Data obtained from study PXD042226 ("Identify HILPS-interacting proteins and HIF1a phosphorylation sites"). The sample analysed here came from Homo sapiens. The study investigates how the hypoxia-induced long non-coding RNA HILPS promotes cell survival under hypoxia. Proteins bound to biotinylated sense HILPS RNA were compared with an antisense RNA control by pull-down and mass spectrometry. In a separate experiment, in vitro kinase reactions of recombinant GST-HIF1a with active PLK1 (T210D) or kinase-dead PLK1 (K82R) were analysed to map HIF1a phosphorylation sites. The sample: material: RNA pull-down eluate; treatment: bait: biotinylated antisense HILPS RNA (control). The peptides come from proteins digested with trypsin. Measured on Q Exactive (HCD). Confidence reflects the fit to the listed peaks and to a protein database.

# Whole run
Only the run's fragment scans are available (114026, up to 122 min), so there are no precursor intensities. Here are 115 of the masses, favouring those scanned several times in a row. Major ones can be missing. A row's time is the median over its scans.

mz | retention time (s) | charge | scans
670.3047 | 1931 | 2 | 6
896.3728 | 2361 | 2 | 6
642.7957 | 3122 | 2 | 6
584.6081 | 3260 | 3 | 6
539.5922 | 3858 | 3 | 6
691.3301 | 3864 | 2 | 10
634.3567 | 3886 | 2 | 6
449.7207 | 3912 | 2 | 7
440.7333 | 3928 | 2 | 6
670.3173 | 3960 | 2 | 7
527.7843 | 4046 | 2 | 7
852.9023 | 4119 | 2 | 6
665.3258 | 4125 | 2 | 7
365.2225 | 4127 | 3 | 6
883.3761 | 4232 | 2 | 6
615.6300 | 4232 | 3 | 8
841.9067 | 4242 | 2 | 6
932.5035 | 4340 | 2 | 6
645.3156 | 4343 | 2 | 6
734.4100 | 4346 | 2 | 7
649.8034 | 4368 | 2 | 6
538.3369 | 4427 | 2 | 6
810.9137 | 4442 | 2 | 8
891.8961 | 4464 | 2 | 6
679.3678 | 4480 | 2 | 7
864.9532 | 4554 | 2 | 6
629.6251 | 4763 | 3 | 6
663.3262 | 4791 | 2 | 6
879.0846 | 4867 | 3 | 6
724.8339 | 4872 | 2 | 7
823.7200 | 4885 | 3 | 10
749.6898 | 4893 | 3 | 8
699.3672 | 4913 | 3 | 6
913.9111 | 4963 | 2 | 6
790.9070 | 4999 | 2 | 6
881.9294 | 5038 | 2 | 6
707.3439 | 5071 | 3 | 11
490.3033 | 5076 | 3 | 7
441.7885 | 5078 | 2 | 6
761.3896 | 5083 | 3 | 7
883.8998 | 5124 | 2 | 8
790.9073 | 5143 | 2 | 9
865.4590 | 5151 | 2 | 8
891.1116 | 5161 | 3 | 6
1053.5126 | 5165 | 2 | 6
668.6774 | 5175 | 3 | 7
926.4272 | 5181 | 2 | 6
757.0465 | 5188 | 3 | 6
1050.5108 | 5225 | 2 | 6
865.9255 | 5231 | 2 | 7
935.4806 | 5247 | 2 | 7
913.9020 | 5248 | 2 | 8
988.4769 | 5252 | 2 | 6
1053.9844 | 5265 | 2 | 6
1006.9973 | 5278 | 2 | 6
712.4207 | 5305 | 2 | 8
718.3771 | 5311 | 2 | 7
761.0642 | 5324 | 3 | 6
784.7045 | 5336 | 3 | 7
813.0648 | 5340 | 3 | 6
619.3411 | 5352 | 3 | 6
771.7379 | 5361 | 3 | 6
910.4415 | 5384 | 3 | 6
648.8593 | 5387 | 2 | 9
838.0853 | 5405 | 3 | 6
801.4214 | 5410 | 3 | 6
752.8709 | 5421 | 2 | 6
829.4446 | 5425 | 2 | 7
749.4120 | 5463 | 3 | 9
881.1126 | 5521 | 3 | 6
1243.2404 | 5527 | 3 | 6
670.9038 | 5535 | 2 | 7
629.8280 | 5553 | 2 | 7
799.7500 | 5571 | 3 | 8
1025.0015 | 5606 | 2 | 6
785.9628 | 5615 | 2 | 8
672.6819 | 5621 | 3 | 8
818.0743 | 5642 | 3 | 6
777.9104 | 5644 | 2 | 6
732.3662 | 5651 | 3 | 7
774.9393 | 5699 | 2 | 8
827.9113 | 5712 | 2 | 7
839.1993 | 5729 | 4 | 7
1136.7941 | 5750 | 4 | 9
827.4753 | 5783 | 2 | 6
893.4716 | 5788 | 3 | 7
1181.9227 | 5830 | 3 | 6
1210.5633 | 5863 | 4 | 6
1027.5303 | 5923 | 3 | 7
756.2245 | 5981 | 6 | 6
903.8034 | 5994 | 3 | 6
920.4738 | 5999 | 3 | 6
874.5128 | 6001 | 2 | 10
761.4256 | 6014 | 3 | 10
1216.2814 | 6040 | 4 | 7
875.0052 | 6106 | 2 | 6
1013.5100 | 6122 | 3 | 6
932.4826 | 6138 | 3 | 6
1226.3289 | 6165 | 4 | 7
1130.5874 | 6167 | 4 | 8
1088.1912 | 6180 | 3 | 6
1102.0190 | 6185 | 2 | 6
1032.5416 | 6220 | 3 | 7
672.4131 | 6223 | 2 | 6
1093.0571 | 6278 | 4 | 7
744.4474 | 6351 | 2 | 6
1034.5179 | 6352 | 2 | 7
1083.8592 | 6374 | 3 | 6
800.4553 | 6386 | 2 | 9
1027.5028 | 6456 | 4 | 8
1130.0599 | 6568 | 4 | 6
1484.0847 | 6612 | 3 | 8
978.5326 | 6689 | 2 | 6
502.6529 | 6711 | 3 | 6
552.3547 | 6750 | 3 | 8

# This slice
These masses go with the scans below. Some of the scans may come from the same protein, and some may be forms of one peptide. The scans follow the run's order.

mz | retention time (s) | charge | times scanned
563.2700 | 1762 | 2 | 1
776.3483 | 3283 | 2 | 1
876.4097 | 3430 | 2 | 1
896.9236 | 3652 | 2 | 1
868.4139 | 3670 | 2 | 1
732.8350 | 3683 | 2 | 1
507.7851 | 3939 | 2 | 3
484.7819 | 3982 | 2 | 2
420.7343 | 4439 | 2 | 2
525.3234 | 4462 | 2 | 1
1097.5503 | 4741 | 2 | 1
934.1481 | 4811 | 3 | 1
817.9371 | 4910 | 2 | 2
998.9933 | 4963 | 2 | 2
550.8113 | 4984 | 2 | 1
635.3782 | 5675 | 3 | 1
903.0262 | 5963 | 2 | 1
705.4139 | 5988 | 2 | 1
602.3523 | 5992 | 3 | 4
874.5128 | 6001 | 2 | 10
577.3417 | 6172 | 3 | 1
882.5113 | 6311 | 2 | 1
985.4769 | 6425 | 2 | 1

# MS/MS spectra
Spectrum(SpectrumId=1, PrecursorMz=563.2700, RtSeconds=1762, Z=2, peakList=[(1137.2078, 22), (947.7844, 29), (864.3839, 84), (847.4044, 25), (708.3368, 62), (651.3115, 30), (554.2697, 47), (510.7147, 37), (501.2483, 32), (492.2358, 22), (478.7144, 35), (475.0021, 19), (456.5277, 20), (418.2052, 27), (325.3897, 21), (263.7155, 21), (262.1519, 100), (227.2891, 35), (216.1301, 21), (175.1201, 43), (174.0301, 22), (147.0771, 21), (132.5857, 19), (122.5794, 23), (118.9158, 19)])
Call: SSSRGPYESR
Assignment confidence: 80%
Could also be: none of these [20%]
Protein: Hornerin (HRNR, Q86YZ3), a common contaminant, if the peptide is right
Assignments: a(2) (147.0771); y(1) (175.1201); y(2) (262.1519); b(4) (418.2052); precursor-18^2+ (554.2697); y(5) (651.3115); y(6) (708.3368); y(7)-17 (847.4044); b(8) (864.3839)

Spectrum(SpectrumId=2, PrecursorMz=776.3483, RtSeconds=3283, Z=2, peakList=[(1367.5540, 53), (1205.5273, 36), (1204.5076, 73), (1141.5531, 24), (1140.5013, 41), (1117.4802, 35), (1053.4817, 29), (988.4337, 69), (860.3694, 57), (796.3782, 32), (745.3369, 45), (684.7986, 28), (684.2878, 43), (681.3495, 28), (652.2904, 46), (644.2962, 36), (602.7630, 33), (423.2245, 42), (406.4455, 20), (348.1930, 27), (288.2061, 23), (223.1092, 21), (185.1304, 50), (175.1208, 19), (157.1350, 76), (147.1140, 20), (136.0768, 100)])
Call: AIYSEQDTGQM[Oxidation]HR
Assignment confidence: 90%
Could also be: AIYSEQDTGQMH[Oxidation]R [10%]
Protein: Pyruvate carboxylase, mitochondrial (PC, P11498)
Assignments, assuming the first: imm(Y) (136.0768); a(2) (157.1350); y(1) (175.1208); b(2) (185.1304); b(3) (348.1930); y(10)^2+ (602.7630); y(5) (644.2962); y(11)-64^2+ (652.2904); y(6)-64 (681.3495); y(11)^2+ (684.2878); y(6) (745.3369); y(7)-64 (796.3782); y(7) (860.3694); y(8) (988.4337); y(9)-64 (1053.4817); y(9) (1117.4802); y(10)-64 (1140.5013); y(10) (1204.5076); y(11) (1367.5540)

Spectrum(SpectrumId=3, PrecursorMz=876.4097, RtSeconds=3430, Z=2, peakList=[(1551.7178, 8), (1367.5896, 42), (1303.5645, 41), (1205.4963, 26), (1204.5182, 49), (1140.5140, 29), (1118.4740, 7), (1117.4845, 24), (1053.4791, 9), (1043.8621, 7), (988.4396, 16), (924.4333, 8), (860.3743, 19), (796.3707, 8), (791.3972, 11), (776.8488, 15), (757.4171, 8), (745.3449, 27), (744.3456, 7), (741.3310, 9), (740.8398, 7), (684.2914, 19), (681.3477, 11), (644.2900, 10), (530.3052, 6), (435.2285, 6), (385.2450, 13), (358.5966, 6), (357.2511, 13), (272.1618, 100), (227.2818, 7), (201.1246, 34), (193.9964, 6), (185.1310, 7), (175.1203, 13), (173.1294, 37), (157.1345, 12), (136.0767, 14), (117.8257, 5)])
Relative to scan 2, the neutral mass is about 200.12 Da heavier. Shared peaks include scan 2's y(1), y(5), y(6), y(7), y(8), y(9), y(10) and y(11)^2+. Moved by the same mass: scan 2's b(2) to 385.2450 (b(4) here).
Call: TVAIYSEQDTGQM[Oxidation]HR
Assignment confidence: 99%
Protein: Pyruvate carboxylase, mitochondrial (PC, P11498)
Assignments: imm(Y) (136.0767); internal AI-28 (157.1345); a(2) (173.1294); y(1) (175.1203); internal AI (185.1310); b(2) (201.1246); b(3) (272.1618); a(4) (357.2511); b(4) (385.2450); internal AIYS (435.2285); b(5)-18 (530.3052); y(5) (644.2900); y(6)-64 (681.3477); y(11)^2+ (684.2914); y(12)^2+ (740.8398); y(6) (745.3449); y(7)-64 (796.3707); y(7) (860.3743); y(8)-64 (924.4333); y(8) (988.4396); y(9)-64 (1053.4791); y(9) (1117.4845); y(10)-64 (1140.5140); y(10) (1204.5182); y(11) (1367.5896); y(13) (1551.7178)

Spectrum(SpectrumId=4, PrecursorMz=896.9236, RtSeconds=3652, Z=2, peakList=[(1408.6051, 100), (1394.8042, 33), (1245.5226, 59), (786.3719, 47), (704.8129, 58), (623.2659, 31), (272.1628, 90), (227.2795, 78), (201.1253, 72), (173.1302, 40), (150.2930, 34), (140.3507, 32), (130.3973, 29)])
Call: TVAIYSEQDTGQMH[Carbamidomethyl]R
Assignment confidence: 30%
Could also be: TVAIYSEQDTGQM[Carbamidomethyl]HR [5%]; none of these [65%]
Protein: Pyruvate carboxylase, mitochondrial (PC, P11498), if the peptide is right
Assignments, assuming the first: a(2) (173.1302); b(2) (201.1253); b(3) (272.1628); y(10)^2+ (623.2659); y(11)^2+ (704.8129); y(6) (786.3719); y(10) (1245.5226); y(11) (1408.6051)

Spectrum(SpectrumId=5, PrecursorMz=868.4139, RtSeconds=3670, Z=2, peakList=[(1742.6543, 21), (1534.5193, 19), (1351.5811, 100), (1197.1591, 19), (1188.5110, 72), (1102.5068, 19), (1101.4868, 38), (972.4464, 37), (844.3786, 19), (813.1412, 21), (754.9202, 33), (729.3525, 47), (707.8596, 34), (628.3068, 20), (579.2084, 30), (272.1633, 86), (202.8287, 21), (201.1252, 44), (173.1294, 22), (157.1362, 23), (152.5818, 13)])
Relative to scan 3, this peptide measures about 15.99 Da lighter. Shared peaks include that scan's b(2) and b(3). Shifted by that mass: scan 3's y(5) to 628.3068, y(6) to 729.3525, y(7) to 844.3786, y(8) to 972.4464, y(9) to 1101.4868.
Call: TVAIYSEQDTGQMHR
Assignment confidence: 99%
Protein: Pyruvate carboxylase, mitochondrial (PC, P11498)
Assignments: a(2) (173.1294); b(2) (201.1252); b(3) (272.1633); y(5) (628.3068); y(6) (729.3525); y(7) (844.3786); y(8) (972.4464); y(9) (1101.4868); y(10) (1188.5110); y(11) (1351.5811)

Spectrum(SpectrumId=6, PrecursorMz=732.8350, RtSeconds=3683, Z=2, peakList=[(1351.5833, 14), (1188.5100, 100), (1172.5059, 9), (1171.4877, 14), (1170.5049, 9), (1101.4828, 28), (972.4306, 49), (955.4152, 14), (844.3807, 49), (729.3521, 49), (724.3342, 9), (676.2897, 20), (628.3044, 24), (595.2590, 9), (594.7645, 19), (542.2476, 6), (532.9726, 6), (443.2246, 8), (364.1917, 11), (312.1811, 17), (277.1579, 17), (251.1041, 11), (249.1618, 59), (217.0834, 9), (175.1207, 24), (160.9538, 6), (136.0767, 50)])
Compared with scan 5, this peptide measures about 271.16 Da lighter. Shared peaks include that scan's y(5), y(6), y(7), y(8), y(9), y(10) and y(11).
Call: IYSEQDTGQMHR
Assignment confidence: 99%
Protein: Pyruvate carboxylase, mitochondrial (PC, P11498)
Assignments: imm(Y) (136.0767); y(1) (175.1207); internal SE (217.0834); a(2) (249.1618); internal YS (251.1041); b(2) (277.1579); y(2) (312.1811); b(3) (364.1917); y(3) (443.2246); y(9)-18^2+ (542.2476); y(10)^2+ (594.7645); y(5) (628.3044); y(11)^2+ (676.2897); precursor-17^2+ (724.3342); y(6) (729.3521); y(7) (844.3807); y(8)-17 (955.4152); y(8) (972.4306); y(9) (1101.4828); y(10)-18 (1170.5049); y(10)-17 (1171.4877); y(10) (1188.5100); y(11) (1351.5833)

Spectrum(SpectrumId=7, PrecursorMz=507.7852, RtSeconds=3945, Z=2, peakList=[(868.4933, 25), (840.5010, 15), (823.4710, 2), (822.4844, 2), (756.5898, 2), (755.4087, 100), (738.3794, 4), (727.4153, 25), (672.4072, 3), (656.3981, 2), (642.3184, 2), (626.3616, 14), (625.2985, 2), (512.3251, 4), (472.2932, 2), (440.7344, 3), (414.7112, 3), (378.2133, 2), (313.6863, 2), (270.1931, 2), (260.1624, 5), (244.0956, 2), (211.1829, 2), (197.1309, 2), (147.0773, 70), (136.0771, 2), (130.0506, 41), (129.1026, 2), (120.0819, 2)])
Call: IRLENEIQ
Assignment confidence: 98%
Protein: Keratin, type I cytoskeletal 10 (KRT10, P13645) (or a close relative), a common contaminant
Assignments: y(1)-17 (130.0506); y(1) (147.0773); internal EN (244.0956); y(2) (260.1624); b(2) (270.1931); b(5)^2+ (313.6863); b(6)^2+ (378.2133); b(4) (512.3251); b(5) (626.3616); a(6) (727.4153); b(6)-17 (738.3794); b(6) (755.4087); a(7) (840.5010); b(7) (868.4933)

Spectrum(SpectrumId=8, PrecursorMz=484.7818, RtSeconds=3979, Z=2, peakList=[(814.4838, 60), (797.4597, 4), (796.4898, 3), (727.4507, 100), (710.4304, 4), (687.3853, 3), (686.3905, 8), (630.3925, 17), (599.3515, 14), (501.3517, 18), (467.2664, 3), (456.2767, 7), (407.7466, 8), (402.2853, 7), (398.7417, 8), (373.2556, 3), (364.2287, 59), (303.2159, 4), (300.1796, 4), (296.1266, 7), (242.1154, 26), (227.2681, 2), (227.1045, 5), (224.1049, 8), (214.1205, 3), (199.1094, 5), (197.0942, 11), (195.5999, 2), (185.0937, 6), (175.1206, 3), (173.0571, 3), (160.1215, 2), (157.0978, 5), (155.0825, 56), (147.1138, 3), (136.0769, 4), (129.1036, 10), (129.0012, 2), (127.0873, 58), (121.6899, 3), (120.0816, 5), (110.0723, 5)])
Call: GPSPEVVRK
Assignment confidence: 99%
Protein: Pyruvate carboxylase, mitochondrial (PC, P11498)
Assignments: a(2) (127.0873); y(1)-18 (129.1036); y(1) (147.1138); b(2) (155.0825); internal PS-28 (157.0978); internal PS (185.0937); internal PE-28 (199.1094); a(3) (214.1205); b(3)-18 (224.1049); internal PE (227.1045); b(3) (242.1154); y(2) (303.2159); y(6)^2+ (364.2287); y(7)-18^2+ (398.7417); y(3) (402.2853); y(7)^2+ (407.7466); y(8)^2+ (456.2767); y(4) (501.3517); y(5) (630.3925); y(6)-17 (710.4304); y(6) (727.4507); y(7)-17 (797.4597); y(7) (814.4838)

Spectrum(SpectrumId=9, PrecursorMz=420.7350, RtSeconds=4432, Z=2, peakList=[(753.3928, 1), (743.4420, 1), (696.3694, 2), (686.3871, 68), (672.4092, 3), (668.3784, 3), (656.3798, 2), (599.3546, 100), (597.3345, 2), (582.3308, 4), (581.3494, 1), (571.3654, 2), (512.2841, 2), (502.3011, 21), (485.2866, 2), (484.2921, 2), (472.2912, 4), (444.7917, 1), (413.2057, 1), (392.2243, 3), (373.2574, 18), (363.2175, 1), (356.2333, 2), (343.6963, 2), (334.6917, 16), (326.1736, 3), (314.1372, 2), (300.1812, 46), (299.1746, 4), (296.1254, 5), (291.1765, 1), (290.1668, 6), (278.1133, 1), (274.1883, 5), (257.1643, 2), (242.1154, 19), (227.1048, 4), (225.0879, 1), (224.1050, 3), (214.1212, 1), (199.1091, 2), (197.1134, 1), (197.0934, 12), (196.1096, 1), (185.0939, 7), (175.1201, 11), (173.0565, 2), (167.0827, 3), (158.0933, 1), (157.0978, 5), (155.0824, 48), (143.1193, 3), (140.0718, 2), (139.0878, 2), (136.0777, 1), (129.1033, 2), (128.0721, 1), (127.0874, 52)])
Compared with scan 8, this peptide measures about 128.09 Da lighter. The peaks in common include that scan's b(2) and b(3). Shifted by that mass: that scan's y(2) to 175.1201 (y(1) here), y(3) to 274.1883 (y(2) here), y(4) to 373.2574 (y(3) here), y(5) to 502.3011 (y(4) here), y(6) to 599.3546 (y(5) here).
Call: GPSPEVVR
Assignment confidence: 99%
Protein: Pyruvate carboxylase, mitochondrial (PC, P11498)
Assignments: a(2) (127.0874); b(2) (155.0824); internal PS-28 (157.0978); y(1)-17 (158.0933); internal PS-18 (167.0827); y(1) (175.1201); internal PS (185.0939); internal PE-28 (199.1091); a(3) (214.1212); b(3)-18 (224.1050); internal PE (227.1048); b(3) (242.1154); y(2)-17 (257.1643); y(2) (274.1883); y(5)-18^2+ (291.1765); internal SPE-18 (296.1254); y(5)^2+ (300.1812); internal SPE (314.1372); internal PEV (326.1736); y(6)-18^2+ (334.6917); y(6)^2+ (343.6963); y(3)-17 (356.2333); y(3) (373.2574); y(7)^2+ (392.2243); internal SPEV (413.2057); y(4)-18 (484.2921); y(4) (502.3011); y(5)-18 (581.3494); y(5)-17 (582.3308); y(5) (599.3546); y(6)-18 (668.3784); y(6) (686.3871)

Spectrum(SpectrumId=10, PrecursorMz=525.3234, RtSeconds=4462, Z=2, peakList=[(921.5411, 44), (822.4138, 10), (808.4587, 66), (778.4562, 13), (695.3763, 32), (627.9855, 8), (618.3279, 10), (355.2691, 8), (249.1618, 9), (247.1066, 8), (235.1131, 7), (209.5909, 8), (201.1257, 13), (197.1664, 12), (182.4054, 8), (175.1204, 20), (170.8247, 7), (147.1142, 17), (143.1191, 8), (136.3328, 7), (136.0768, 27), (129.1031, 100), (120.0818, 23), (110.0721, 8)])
Call: KLLSSLGGFK
Assignment confidence: 90%
Protein: Stalled ribosome sensor GCN1 (GCN1, Q92616)
Assignments: imm(F) (120.0818); y(1)-18 (129.1031); y(1) (147.1142); internal LS (201.1257); b(3) (355.2691); y(7) (695.3763); y(8) (808.4587); y(9) (921.5411)

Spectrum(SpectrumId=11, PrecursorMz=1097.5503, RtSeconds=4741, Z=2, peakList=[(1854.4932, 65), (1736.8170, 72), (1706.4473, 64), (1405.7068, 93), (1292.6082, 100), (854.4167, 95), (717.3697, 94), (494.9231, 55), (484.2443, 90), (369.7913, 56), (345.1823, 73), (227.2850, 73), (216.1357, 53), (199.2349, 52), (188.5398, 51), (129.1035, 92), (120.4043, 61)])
Call: SKELTTEID[Dehydrated]NNIEQISSYK
Assignment confidence: 35%
Could also be: none of these [65%]
Protein: Keratin, type I cytoskeletal 10 (KRT10, P13645) (or a close relative), a common contaminant, if the peptide is right
Assignments: y(1)-18 (129.1035); b(2) (216.1357); b(3) (345.1823); y(4) (484.2443); y(7) (854.4167); y(11) (1292.6082); y(12) (1405.7068); y(15) (1736.8170)

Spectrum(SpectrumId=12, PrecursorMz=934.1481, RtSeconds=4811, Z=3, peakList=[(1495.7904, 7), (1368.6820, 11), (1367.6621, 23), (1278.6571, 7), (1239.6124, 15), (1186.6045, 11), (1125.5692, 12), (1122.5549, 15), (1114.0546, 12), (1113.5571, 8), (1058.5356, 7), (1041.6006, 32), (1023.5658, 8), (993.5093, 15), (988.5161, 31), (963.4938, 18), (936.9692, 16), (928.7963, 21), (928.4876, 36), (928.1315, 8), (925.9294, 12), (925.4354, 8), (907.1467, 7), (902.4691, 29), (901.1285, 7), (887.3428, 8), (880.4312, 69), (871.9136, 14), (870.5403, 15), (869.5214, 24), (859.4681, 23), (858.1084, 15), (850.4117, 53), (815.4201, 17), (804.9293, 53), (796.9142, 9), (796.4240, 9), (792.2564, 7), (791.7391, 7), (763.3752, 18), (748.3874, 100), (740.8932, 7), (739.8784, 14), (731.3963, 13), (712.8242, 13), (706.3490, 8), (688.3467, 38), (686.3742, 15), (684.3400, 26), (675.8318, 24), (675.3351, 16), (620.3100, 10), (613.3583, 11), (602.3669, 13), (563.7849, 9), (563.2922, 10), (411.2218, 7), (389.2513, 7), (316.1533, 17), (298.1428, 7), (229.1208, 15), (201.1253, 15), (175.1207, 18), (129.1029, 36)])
Call: VESLKEELIC[Trioxidation]LKQNHEQEVNTLR
Assignment confidence: 45%
Could also be: VESLKEELLC[Trioxidation]LKQNHEQEVNTLR [45%]
Protein: Keratin, type I cuticular Ha3-I (KRT33A, O76009) (or a close relative), a common contaminant
Assignments, assuming the first: y(1) (175.1207); a(2) (201.1253); b(2) (229.1208); b(3)-18 (298.1428); b(3) (316.1533); y(3) (389.2513); b(4)-18 (411.2218); y(9)^2+ (563.2922); y(5) (602.3669); y(10)^2+ (620.3100); y(11)-18^2+ (675.3351); y(11)-17^2+ (675.8318); y(11)^2+ (684.3400); b(6) (686.3742); y(6) (731.3963); y(12)-17^2+ (739.8784); y(12)^2+ (748.3874); y(13)-17^2+ (796.4240); y(13)^2+ (804.9293); b(7) (815.4201); y(21)^3+ (858.1084); y(7) (859.4681); y(14)-17^2+ (871.9136); y(14)^2+ (880.4312); y(22)^3+ (901.1285); precursor-18^3+ (928.1315); b(8) (928.4876); y(15)^2+ (936.9692); y(8) (988.5161); y(16)^2+ (993.5093); b(9)-18 (1023.5658); b(9) (1041.6006); y(18)-18^2+ (1113.5571); y(18)-17^2+ (1114.0546); y(18)^2+ (1122.5549); y(9) (1125.5692); y(19)^2+ (1186.6045); y(10) (1239.6124); y(11) (1367.6621); y(12) (1495.7904)

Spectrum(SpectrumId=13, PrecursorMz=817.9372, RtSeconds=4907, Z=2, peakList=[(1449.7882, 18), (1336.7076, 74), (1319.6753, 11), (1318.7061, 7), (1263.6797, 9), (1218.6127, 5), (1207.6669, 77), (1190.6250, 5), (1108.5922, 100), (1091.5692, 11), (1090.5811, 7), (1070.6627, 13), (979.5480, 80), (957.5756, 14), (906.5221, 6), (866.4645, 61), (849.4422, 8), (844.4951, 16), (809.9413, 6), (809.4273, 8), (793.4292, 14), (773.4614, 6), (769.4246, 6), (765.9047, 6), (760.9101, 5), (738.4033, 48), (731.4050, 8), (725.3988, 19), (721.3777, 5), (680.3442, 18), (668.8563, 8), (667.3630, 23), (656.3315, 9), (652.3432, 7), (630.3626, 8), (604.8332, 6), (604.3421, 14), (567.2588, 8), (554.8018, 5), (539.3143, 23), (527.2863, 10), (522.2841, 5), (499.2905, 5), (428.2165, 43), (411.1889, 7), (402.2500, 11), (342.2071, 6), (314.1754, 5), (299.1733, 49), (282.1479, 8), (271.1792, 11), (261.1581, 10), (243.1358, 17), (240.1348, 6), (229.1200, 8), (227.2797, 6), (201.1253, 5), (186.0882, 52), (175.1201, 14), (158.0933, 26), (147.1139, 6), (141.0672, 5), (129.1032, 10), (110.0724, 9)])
Call: NALEVELQAQHNLR
Assignment confidence: 99%
Assignments: imm(H) (110.0724); a(2) (158.0933); y(1) (175.1201); b(2) (186.0882); internal EV-28 (201.1253); internal EV (229.1200); internal LE (243.1358); a(3) (271.1792); b(3)-17 (282.1479); b(3) (299.1733); internal ALE (314.1754); internal LEV (342.2071); y(3) (402.2500); b(4)-17 (411.1889); b(4) (428.2165); a(5) (499.2905); y(4)-17 (522.2841); b(5) (527.2863); y(4) (539.3143); y(9)^2+ (554.8018); b(6) (656.3315); y(5) (667.3630); y(11)^2+ (668.8563); y(6)-17 (721.3777); y(12)^2+ (725.3988); y(6) (738.4033); y(13)^2+ (760.9101); precursor-17^2+ (809.4273); y(7)-17 (849.4422); y(7) (866.4645); y(8) (979.5480); y(9)-18 (1090.5811); y(9)-17 (1091.5692); y(9) (1108.5922); y(10)-17 (1190.6250); y(10) (1207.6669); y(11)-18 (1318.7061); y(11)-17 (1319.6753); y(11) (1336.7076); y(12) (1449.7882)

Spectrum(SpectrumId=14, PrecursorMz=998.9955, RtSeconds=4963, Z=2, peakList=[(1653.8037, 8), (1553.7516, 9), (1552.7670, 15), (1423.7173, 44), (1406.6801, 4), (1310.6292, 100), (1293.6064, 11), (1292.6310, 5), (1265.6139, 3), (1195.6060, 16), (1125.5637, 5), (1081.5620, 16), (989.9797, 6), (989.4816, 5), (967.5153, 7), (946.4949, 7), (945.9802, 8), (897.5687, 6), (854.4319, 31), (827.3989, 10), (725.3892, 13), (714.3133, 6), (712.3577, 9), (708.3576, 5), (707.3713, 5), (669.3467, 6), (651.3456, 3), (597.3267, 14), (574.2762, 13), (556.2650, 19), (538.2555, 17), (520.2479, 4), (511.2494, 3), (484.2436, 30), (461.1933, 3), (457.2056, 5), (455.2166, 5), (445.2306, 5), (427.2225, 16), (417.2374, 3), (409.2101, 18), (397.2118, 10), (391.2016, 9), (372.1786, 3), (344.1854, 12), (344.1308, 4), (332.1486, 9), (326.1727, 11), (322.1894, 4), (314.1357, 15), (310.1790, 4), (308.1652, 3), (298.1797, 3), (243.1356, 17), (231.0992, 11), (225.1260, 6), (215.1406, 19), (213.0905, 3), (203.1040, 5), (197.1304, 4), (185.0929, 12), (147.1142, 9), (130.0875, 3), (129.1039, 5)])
Call: ELTTEIDNNIEQISSYK
Assignment confidence: 99%
Protein: Keratin, type I cytoskeletal 10 (KRT10, P13645) (or a close relative), a common contaminant
Assignments: y(1)-18 (129.1039); y(1)-17 (130.0875); y(1) (147.1142); internal TT-18 (185.0929); internal TT (203.1040); internal TE-18 (213.0905); a(2) (215.1406); b(2)-18 (225.1260); internal TE (231.0992); b(2) (243.1356); y(2) (310.1790); internal TTE-18 (314.1357); b(3)-18 (326.1727); internal TTE (332.1486); b(3) (344.1854); y(3) (397.2118); a(4) (417.2374); b(4)-18 (427.2225); b(4) (445.2306); internal IDNN (457.2056); y(4) (484.2436); b(5)-18 (556.2650); b(5) (574.2762); y(5) (597.3267); b(6)-18 (669.3467); y(6)-18 (707.3713); y(6)-17 (708.3576); y(12)^2+ (712.3577); y(6) (725.3892); y(14)^2+ (827.3989); y(7) (854.4319); y(8) (967.5153); y(9) (1081.5620); y(10) (1195.6060); y(11)-18 (1292.6310); y(11)-17 (1293.6064); y(11) (1310.6292); y(12)-17 (1406.6801); y(12) (1423.7173); y(13) (1552.7670); y(14) (1653.8037)

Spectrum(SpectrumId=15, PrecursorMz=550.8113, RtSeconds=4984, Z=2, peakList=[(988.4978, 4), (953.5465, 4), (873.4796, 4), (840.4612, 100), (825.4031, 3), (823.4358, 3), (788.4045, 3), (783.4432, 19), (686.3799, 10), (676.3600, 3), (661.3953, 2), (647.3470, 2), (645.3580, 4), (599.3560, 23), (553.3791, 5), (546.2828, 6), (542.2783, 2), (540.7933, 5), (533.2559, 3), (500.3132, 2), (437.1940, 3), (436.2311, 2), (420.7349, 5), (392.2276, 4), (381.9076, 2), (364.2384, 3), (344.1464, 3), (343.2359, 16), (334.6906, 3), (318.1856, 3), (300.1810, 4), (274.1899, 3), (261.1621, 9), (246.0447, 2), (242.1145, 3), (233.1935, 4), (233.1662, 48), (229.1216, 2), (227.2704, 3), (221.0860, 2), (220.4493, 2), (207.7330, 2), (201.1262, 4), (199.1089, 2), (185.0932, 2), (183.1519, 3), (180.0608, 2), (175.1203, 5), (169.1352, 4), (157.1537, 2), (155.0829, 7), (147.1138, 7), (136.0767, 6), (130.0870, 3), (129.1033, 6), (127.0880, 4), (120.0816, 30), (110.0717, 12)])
Relative to scan 9, this peptide measures about 260.15 Da heavier. Shared peaks include scan 9's y(1), y(2), y(5), y(5)^2+, y(6) and y(7)^2+.
Call: FIGPSPEVVR
Assignment confidence: 99%
Protein: Pyruvate carboxylase, mitochondrial (PC, P11498)
Assignments: imm(F) (120.0816); internal GP-28 (127.0880); internal GP (155.0829); y(1) (175.1203); internal PS (185.0932); internal EV-28 (201.1262); internal EV (229.1216); a(2) (233.1662); internal GPS (242.1145); b(2) (261.1621); y(2) (274.1899); y(5)^2+ (300.1810); b(3) (318.1856); y(6)-18^2+ (334.6906); y(7)^2+ (392.2276); y(8)^2+ (420.7349); y(5) (599.3560); y(6) (686.3799); y(7) (783.4432); y(8)-17 (823.4358); y(8) (840.4612); y(9) (953.5465)

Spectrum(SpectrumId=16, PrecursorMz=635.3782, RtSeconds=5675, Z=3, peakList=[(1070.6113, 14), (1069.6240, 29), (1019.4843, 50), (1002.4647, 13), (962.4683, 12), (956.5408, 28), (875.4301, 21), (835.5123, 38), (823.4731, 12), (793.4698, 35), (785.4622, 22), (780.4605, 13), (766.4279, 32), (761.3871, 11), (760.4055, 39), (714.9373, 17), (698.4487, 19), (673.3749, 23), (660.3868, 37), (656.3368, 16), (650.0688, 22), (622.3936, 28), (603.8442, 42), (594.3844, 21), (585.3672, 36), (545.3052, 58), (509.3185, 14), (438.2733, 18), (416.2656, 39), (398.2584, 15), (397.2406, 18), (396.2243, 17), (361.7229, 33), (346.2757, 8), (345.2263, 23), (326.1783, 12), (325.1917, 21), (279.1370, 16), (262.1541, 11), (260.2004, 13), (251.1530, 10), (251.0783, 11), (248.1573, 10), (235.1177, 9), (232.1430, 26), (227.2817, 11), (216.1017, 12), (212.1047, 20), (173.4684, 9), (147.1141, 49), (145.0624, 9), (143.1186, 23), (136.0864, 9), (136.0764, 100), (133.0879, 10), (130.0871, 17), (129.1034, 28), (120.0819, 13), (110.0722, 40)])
Call: RGLAPVQAYLHIPDIIK
Assignment confidence: 99%
Protein: Pyruvate carboxylase, mitochondrial (PC, P11498)
Assignments: imm(H) (110.0722); y(1)-18 (129.1034); y(1)-17 (130.0871); imm(Y) (136.0764); y(1) (147.1141); b(5)^2+ (248.1573); internal LH (251.1530); y(2) (260.2004); internal PVQ (325.1917); b(7)^2+ (361.7229); internal APVQ (396.2243); b(8)^2+ (397.2406); b(4) (398.2584); y(5) (585.3672); b(6) (594.3844); b(11)^2+ (603.8442); b(12)^2+ (660.3868); y(6) (698.4487); b(14)^2+ (766.4279); y(14)-18^2+ (780.4605); b(8) (793.4698); y(7) (835.5123); b(9) (956.5408); b(10) (1069.6240)

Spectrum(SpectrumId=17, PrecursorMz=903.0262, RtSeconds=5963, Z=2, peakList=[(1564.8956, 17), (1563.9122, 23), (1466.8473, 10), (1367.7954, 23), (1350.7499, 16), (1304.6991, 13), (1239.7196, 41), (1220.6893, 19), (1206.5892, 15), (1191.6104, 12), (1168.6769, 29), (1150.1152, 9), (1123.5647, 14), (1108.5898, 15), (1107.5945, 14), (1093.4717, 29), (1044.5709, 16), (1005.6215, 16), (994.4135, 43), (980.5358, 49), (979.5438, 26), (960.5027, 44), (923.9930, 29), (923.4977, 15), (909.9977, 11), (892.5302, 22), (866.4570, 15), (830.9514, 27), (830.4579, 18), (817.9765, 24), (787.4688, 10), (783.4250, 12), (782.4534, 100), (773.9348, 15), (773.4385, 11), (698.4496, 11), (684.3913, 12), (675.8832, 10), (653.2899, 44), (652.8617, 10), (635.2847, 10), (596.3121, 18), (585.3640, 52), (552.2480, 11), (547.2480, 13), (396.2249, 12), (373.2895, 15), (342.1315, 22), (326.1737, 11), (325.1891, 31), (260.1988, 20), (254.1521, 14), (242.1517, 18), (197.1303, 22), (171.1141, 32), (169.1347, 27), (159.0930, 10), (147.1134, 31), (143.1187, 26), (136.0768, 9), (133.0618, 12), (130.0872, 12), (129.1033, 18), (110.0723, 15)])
Compared with scan 16, the neutral mass is about 99.07 Da lighter. Shared peaks include scan 16's y(1), y(2), y(5) and y(6).
Call: GLAPVQAYLH[Carbamidomethyl]IPDIIK
Assignment confidence: 90%
Protein: Pyruvate carboxylase, mitochondrial (PC, P11498)
Assignments: imm(H) (110.0723); y(1)-18 (129.1033); y(1)-17 (130.0872); imm(Y) (136.0768); a(2) (143.1187); y(1) (147.1134); internal PV-28 (169.1347); b(2) (171.1141); internal PV (197.1303); b(3) (242.1517); y(2) (260.1988); internal PVQ (325.1891); internal IPD (326.1737); internal APVQ (396.2249); y(5) (585.3640); y(11)-17^2+ (675.8832); y(11)^2+ (684.3913); y(6) (698.4496); b(14)^2+ (773.4385); y(13)-17^2+ (773.9348); y(13)^2+ (782.4534); y(14)^2+ (817.9765); y(7) (892.5302); y(8) (1005.6215); b(10) (1107.5945); b(10) isotope (1108.5898); y(9) (1168.6769); b(11) (1220.6893); y(10) (1239.7196); y(11)-17 (1350.7499); y(12) (1466.8473); y(13) (1563.9122)

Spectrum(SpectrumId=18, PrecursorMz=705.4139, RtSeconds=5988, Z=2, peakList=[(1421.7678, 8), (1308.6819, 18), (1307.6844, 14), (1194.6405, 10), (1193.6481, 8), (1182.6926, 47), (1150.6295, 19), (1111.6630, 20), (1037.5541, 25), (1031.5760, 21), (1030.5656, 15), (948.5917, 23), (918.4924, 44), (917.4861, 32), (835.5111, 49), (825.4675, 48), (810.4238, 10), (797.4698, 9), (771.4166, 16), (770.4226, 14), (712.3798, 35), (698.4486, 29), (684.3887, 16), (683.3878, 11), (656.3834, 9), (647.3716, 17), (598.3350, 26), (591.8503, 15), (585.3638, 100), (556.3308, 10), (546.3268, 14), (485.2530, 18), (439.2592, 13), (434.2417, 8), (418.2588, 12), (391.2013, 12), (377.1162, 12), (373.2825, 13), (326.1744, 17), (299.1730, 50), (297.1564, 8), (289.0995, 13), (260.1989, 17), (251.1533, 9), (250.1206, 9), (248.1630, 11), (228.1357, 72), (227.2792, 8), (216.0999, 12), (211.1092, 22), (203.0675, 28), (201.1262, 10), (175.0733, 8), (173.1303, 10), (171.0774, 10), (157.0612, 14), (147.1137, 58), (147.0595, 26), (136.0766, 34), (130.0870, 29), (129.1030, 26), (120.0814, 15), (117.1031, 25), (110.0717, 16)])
Compared with scan 17, the neutral mass is about 395.22 Da lighter. Recurring here: scan 17's y(1), y(2), y(5) and y(6). Moved by the same mass: that scan's b(10) to 712.3798 (b(6) here), b(11) to 825.4675 (b(7) here).
Call: VQAYLHIPDIIK
Assignment confidence: 99%
Protein: Pyruvate carboxylase, mitochondrial (PC, P11498)
Assignments: imm(H) (110.0717); y(1)-18 (129.1030); y(1)-17 (130.0870); imm(Y) (136.0766); y(1) (147.1137); b(2)-17 (211.1092); b(2) (228.1357); internal LH (251.1533); y(2) (260.1989); b(3) (299.1730); internal IPD (326.1744); y(3) (373.2825); y(7)^2+ (418.2588); internal IPDI (439.2592); internal AYLH (485.2530); y(9)^2+ (556.3308); y(5) (585.3638); y(10)^2+ (591.8503); y(11)-17^2+ (647.3716); a(6) (684.3887); y(6) (698.4486); b(6) (712.3798); a(7) (797.4698); b(7) (825.4675); y(7) (835.5111); y(8) (948.5917); b(9) (1037.5541); y(9) (1111.6630); b(10) (1150.6295); y(10) (1182.6926)

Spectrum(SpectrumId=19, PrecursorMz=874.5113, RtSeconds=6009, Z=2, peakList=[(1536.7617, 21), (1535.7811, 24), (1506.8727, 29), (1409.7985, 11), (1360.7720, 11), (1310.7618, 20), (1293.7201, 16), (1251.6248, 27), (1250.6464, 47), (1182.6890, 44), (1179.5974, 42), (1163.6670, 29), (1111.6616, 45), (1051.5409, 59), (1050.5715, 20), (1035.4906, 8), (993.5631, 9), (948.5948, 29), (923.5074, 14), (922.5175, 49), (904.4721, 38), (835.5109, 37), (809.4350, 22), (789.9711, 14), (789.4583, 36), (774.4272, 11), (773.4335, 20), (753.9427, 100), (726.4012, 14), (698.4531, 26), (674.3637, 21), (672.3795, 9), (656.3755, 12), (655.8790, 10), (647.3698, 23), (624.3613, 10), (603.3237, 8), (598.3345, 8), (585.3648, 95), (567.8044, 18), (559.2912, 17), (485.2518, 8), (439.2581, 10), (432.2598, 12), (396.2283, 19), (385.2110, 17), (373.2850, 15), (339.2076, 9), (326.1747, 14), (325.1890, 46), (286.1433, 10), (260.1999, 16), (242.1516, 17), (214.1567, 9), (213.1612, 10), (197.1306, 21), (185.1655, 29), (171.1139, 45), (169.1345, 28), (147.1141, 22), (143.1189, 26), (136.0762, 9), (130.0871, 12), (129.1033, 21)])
Relative to scan 17, the neutral mass is about 57.03 Da lighter. The peaks in common include that scan's b(2), b(3), y(1), y(2), y(5) and y(6). Moved by the same mass: scan 17's b(10) to 1050.5715, b(11) to 1163.6670, y(7) to 835.5109, y(8) to 948.5948, y(9) to 1111.6616.
Call: GLAPVQAYLHIPDIIK
Assignment confidence: 99%
Protein: Pyruvate carboxylase, mitochondrial (PC, P11498)
Assignments: y(1)-18 (129.1033); y(1)-17 (130.0871); imm(Y) (136.0762); a(2) (143.1189); y(1) (147.1141); internal PV-28 (169.1345); b(2) (171.1139); internal PV (197.1306); a(3) (214.1567); b(3) (242.1516); y(2) (260.1999); internal PVQ (325.1890); internal IPD (326.1747); b(4) (339.2076); y(3) (373.2850); internal APVQ (396.2283); internal IPDI (439.2581); internal AYLH (485.2518); internal PVQAY (559.2912); y(5) (585.3648); y(11)-17^2+ (647.3698); y(11)^2+ (655.8790); y(11)^2+ isotope (656.3755); internal PVQAYL (672.3795); y(6) (698.4531); y(13)^2+ (753.9427); y(14)^2+ (789.4583); y(7) (835.5109); y(8) (948.5948); b(10) (1050.5715); y(9) (1111.6616); b(11) (1163.6670); y(10) (1182.6890); y(11)-17 (1293.7201); y(11) (1310.7618); y(12) (1409.7985); y(13) (1506.8727)

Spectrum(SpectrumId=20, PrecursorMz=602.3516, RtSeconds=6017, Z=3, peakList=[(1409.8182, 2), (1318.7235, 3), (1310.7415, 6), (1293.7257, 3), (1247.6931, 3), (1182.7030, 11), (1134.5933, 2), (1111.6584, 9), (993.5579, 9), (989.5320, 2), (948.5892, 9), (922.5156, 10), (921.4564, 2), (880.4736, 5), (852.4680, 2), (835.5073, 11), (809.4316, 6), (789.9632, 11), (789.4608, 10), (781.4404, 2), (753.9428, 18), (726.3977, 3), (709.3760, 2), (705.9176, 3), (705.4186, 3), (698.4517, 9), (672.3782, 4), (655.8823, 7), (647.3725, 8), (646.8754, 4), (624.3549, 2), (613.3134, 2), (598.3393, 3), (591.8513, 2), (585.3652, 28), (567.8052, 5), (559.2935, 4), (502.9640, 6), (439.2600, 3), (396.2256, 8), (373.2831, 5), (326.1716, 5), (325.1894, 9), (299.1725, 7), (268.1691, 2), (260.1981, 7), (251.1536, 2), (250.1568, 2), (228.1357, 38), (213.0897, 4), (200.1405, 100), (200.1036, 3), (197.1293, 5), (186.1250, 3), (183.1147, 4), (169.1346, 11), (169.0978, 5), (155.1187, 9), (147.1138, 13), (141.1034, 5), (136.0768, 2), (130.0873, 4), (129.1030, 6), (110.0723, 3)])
Same neutral mass as scan 17, in a different charge state. A modification may sit on another residue here, which would move the fragments between the two sites. Shared peaks include that scan's y(1), y(2), y(5) and y(6).
Call: [Carbamidomethyl]-GLAPVQAYLHIPDIIK
Assignment confidence: 70%
Could also be: none of these [30%]
Protein: Pyruvate carboxylase, mitochondrial (PC, P11498), if the peptide is right
Assignments: imm(H) (110.0723); y(1)-18 (129.1030); y(1)-17 (130.0873); imm(Y) (136.0768); internal AP-28 (141.1034); y(1) (147.1138); internal AP (169.0978); internal PV-28 (169.1346); internal PV (197.1293); internal QA (200.1036); a(2) (200.1405); internal PD (213.0897); b(2) (228.1357); internal LH (251.1536); y(2) (260.1981); internal APV (268.1691); b(3) (299.1725); internal PVQ (325.1894); internal IPD (326.1716); y(3) (373.2831); b(4) (396.2256); internal IPDI (439.2600); y(13)^3+ (502.9640); internal PVQAY (559.2935); y(5) (585.3652); y(10)^2+ (591.8513); y(11)-18^2+ (646.8754); y(11)-17^2+ (647.3725); y(11)^2+ (655.8823); internal PVQAYL (672.3782); y(6) (698.4517); y(12)^2+ (705.4186); y(12)^2+ isotope (705.9176); y(13)^2+ (753.9428); y(14)^2+ (789.4608); y(14)^2+ isotope (789.9632); y(7) (835.5073); y(8) (948.5892); y(9) (1111.6584); y(10) (1182.7030); y(11)-17 (1293.7257); y(11) (1310.7415); y(12) (1409.8182)

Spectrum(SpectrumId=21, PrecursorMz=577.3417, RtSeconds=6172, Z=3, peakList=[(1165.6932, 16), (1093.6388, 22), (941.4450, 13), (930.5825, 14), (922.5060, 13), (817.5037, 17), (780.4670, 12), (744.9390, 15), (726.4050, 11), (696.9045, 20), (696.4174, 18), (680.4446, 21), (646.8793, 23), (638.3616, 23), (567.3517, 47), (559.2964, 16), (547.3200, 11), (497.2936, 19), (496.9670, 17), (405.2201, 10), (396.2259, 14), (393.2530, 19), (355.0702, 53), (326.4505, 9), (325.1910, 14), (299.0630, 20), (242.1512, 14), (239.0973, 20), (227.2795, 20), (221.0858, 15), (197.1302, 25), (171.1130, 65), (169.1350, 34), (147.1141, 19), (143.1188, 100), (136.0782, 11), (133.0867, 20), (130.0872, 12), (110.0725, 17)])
Relative to scan 19, this peptide measures about 18.00 Da lighter. Recurring here: scan 19's b(2), b(3) and y(1). Moved by the same mass: that scan's y(5) to 567.3517, y(6) to 680.4446, y(7) to 817.5037, y(8) to 930.5825, y(9) to 1093.6388.
Call: GLAPVQAYLHIPD[Dehydrated]IIK
Assignment confidence: 85%
Could also be: none of these [15%]
Protein: Pyruvate carboxylase, mitochondrial (PC, P11498)
Assignments: imm(H) (110.0725); y(1)-17 (130.0872); imm(Y) (136.0782); a(2) (143.1188); y(1) (147.1141); internal PV-28 (169.1350); b(2) (171.1130); internal PV (197.1302); b(3) (242.1512); internal PVQ (325.1910); internal APVQ (396.2259); y(9)^2+ (547.3200); y(5) (567.3517); y(11)-17^2+ (638.3616); y(11)^2+ (646.8793); y(6) (680.4446); y(12)^2+ (696.4174); y(13)^2+ (744.9390); y(14)^2+ (780.4670); y(7) (817.5037); y(8) (930.5825); y(9) (1093.6388)

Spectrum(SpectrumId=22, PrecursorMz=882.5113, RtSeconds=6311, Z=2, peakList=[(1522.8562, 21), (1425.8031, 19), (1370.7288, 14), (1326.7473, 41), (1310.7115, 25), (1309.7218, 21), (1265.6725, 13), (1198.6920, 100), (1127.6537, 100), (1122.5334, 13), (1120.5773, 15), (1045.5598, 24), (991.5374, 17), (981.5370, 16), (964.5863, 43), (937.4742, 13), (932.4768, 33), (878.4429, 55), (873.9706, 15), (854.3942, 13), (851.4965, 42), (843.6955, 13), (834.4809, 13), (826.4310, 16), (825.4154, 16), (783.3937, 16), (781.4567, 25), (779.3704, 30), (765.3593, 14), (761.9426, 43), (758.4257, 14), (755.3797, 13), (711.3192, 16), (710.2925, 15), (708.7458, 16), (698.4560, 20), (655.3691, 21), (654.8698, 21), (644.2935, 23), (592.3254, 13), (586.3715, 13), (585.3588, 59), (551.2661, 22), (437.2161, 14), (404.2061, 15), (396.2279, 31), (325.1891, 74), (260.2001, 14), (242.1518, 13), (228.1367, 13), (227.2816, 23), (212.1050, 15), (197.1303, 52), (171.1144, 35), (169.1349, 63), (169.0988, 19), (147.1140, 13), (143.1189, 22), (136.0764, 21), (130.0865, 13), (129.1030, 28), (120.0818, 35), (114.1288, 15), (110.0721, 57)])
Relative to scan 19, this peptide measures about 16.00 Da heavier. Recurring here: that scan's b(2), b(3), y(1), y(2), y(5) and y(6). Shifted by that mass: that scan's y(7) to 851.4965, y(8) to 964.5863, y(9) to 1127.6537, y(10) to 1198.6920, y(11) to 1326.7473.
Call: GLAPVQAYLH[Oxidation]IPDIIK
Assignment confidence: 90%
Protein: Pyruvate carboxylase, mitochondrial (PC, P11498)
Assignments: imm(H) (110.0721); y(1)-18 (129.1030); y(1)-17 (130.0865); imm(Y) (136.0764); a(2) (143.1189); y(1) (147.1140); internal AP (169.0988); internal PV-28 (169.1349); b(2) (171.1144); internal PV (197.1303); internal VQ (228.1367); b(3) (242.1518); y(2) (260.2001); internal PVQ (325.1891); internal APVQ (396.2279); y(5) (585.3588); y(11)-18^2+ (654.8698); y(11)-17^2+ (655.3691); y(6) (698.4560); y(13)^2+ (761.9426); b(8)-17 (783.3937); y(7)-17 (834.4809); y(7) (851.4965); y(8) (964.5863); y(9) (1127.6537); y(10) (1198.6920); y(11)-17 (1309.7218); y(11) (1326.7473); y(12) (1425.8031); y(13) (1522.8562)

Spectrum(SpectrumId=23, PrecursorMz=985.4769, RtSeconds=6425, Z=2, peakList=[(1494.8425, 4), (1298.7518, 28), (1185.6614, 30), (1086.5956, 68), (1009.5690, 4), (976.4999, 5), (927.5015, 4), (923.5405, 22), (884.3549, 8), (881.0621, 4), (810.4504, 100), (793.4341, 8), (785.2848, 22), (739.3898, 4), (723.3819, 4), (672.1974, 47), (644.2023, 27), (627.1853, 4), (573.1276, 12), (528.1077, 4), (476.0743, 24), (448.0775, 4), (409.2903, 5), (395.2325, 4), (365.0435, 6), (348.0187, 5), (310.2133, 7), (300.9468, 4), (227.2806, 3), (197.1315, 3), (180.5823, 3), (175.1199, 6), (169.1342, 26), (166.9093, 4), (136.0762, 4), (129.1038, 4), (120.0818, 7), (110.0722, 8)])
Call: unknown

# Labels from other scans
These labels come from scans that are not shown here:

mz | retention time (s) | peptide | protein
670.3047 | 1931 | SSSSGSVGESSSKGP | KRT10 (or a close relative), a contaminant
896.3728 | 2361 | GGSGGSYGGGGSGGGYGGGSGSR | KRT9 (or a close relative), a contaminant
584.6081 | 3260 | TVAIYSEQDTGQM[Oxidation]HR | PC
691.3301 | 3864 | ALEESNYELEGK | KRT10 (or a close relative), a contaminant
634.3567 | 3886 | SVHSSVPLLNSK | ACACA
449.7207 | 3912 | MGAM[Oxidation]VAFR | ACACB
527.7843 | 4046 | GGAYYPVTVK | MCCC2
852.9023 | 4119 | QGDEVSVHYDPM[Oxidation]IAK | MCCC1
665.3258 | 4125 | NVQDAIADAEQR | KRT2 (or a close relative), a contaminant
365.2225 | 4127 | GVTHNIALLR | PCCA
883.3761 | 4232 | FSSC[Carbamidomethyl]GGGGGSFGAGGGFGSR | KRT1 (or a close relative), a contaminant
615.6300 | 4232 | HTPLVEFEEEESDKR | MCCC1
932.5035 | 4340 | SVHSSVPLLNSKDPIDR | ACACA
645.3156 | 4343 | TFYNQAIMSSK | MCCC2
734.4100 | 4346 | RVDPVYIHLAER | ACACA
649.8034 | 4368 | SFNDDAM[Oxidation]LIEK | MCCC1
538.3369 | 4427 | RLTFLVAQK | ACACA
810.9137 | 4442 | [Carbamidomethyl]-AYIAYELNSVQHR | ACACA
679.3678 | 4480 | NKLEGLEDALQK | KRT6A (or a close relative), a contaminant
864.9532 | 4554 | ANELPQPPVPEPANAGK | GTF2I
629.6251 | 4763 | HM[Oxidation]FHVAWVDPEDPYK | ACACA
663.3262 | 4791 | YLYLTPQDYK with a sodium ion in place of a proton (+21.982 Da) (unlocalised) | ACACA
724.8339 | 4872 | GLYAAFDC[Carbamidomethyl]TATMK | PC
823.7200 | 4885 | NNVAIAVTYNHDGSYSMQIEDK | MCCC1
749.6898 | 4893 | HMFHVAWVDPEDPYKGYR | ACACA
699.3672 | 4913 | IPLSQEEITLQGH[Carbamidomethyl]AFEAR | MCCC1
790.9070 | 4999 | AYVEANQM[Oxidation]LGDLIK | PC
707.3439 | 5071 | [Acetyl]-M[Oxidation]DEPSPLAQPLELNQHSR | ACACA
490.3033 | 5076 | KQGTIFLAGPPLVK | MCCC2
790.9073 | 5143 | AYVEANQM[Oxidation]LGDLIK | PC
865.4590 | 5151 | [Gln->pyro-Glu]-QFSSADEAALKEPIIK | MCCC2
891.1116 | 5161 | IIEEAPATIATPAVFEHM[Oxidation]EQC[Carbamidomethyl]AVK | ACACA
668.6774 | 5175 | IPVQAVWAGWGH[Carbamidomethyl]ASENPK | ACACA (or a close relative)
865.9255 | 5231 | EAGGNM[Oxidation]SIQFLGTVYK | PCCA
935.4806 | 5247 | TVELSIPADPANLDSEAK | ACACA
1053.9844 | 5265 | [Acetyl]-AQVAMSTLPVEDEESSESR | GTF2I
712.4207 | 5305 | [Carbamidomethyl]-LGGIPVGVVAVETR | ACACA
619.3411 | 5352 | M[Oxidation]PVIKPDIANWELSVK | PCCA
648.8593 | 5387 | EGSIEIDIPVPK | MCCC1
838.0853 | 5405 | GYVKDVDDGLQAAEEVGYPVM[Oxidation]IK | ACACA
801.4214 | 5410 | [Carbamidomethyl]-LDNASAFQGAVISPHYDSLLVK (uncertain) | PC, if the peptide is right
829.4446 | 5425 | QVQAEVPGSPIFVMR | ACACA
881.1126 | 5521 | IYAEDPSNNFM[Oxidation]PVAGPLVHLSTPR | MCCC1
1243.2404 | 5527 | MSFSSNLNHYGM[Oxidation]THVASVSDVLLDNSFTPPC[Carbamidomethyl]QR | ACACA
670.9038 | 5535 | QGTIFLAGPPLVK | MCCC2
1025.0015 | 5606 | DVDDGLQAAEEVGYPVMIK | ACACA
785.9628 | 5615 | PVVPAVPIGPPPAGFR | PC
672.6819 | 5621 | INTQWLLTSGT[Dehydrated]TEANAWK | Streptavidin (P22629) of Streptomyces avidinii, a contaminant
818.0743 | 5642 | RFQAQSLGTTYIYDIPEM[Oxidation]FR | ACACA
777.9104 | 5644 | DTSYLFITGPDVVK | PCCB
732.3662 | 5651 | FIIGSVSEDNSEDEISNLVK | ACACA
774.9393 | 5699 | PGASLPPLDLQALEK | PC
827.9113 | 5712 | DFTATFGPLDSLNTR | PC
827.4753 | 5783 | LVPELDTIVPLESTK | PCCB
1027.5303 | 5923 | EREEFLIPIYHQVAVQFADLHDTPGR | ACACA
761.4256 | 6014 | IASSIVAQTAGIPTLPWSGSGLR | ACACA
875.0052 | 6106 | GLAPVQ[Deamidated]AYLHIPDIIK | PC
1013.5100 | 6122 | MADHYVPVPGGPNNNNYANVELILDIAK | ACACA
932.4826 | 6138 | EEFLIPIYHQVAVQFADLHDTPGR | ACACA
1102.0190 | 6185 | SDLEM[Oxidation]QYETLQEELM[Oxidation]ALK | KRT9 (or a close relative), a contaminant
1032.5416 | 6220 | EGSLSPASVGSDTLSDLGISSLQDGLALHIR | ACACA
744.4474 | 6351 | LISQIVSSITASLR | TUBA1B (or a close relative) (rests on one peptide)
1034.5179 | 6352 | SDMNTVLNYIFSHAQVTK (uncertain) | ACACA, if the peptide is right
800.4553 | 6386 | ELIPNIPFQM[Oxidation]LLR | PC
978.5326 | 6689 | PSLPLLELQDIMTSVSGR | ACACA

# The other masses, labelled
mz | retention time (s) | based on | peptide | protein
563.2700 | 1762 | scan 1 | SSSRGPYESR (uncertain) | HRNR, a contaminant, if the peptide is right
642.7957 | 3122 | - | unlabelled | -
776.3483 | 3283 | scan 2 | AIYSEQDTGQM[Oxidation]HR (site uncertain) | PC
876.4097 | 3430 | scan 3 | TVAIYSEQDTGQM[Oxidation]HR | PC
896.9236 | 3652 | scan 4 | TVAIYSEQDTGQMH[Carbamidomethyl]R (only a guess) | PC, if the peptide is right
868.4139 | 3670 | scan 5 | TVAIYSEQDTGQMHR | PC
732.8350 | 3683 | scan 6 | IYSEQDTGQMHR | PC
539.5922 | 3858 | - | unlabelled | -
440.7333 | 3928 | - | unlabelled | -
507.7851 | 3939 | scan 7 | IRLENEIQ | KRT10 (or a close relative), a contaminant
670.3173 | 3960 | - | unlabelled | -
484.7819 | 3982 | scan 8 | GPSPEVVRK | PC
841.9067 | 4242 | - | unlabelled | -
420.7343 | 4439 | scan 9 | GPSPEVVR | PC
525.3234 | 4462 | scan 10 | KLLSSLGGFK | GCN1
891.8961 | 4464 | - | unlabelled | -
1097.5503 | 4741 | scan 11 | SKELTTEID[Dehydrated]NNIEQISSYK (only a guess) | KRT10 (or a close relative), a contaminant, if the peptide is right
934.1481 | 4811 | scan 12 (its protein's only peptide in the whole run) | VESLKEELIC[Trioxidation]LKQNHEQEVNTLR (I or L uncertain) | KRT33A (or a close relative), a contaminant (rests on one peptide)
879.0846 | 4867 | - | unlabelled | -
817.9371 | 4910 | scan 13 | NALEVELQAQHNLR | -
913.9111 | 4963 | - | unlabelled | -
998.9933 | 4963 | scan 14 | ELTTEIDNNIEQISSYK | KRT10 (or a close relative), a contaminant
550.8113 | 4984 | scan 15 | FIGPSPEVVR | PC
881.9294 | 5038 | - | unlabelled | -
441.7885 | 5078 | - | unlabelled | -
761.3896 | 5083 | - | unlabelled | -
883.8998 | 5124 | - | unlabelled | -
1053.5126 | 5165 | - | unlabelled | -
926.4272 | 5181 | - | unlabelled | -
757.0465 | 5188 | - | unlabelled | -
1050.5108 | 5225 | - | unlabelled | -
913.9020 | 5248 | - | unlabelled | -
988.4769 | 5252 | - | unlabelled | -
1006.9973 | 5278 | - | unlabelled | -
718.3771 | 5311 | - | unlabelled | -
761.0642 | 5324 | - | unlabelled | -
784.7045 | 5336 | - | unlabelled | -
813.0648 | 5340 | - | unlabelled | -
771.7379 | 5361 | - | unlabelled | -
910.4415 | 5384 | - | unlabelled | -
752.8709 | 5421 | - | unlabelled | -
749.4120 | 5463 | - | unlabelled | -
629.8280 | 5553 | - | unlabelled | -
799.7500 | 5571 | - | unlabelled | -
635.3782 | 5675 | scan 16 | RGLAPVQAYLHIPDIIK | PC
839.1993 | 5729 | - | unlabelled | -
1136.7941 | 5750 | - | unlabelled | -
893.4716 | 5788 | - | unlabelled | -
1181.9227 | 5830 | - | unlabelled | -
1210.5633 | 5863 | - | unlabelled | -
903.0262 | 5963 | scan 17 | GLAPVQAYLH[Carbamidomethyl]IPDIIK | PC
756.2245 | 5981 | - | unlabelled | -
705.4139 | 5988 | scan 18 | VQAYLHIPDIIK | PC
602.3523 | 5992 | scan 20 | [Carbamidomethyl]-GLAPVQAYLHIPDIIK (uncertain) | PC, if the peptide is right
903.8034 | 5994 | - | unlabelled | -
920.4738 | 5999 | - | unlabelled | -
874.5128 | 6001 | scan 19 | GLAPVQAYLHIPDIIK | PC
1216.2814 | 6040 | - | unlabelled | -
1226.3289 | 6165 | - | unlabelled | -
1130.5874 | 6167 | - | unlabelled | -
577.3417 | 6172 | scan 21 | GLAPVQAYLHIPD[Dehydrated]IIK | PC
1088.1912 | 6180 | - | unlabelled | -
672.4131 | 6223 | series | likely a PEG-type polymer or detergent, in a series with steps of C2H4O | -
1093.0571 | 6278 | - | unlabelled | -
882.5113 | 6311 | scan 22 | GLAPVQAYLH[Oxidation]IPDIIK | PC
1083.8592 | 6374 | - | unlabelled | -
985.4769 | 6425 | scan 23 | unlabelled | -
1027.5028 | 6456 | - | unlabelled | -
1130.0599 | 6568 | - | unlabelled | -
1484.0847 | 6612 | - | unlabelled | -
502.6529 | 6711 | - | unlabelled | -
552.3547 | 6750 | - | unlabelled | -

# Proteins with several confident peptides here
- Scans 2, 3, 5, 6, 8, 9, 15, 16, 17, 18, 19, 21 and 22: 9 peptides of Pyruvate carboxylase, mitochondrial (PC, P11498). These scans cover residues 63-77, 88-104 and 138-148 of its 1178 residues. Scans 4 and 20 may belong here too.
- Scans 7 and 14: 2 peptides of Keratin, type I cytoskeletal 10 (KRT10, P13645), a common contaminant. These scans cover residues 346-362 and 440-447 of its 584 residues. Scan 11 may belong here too.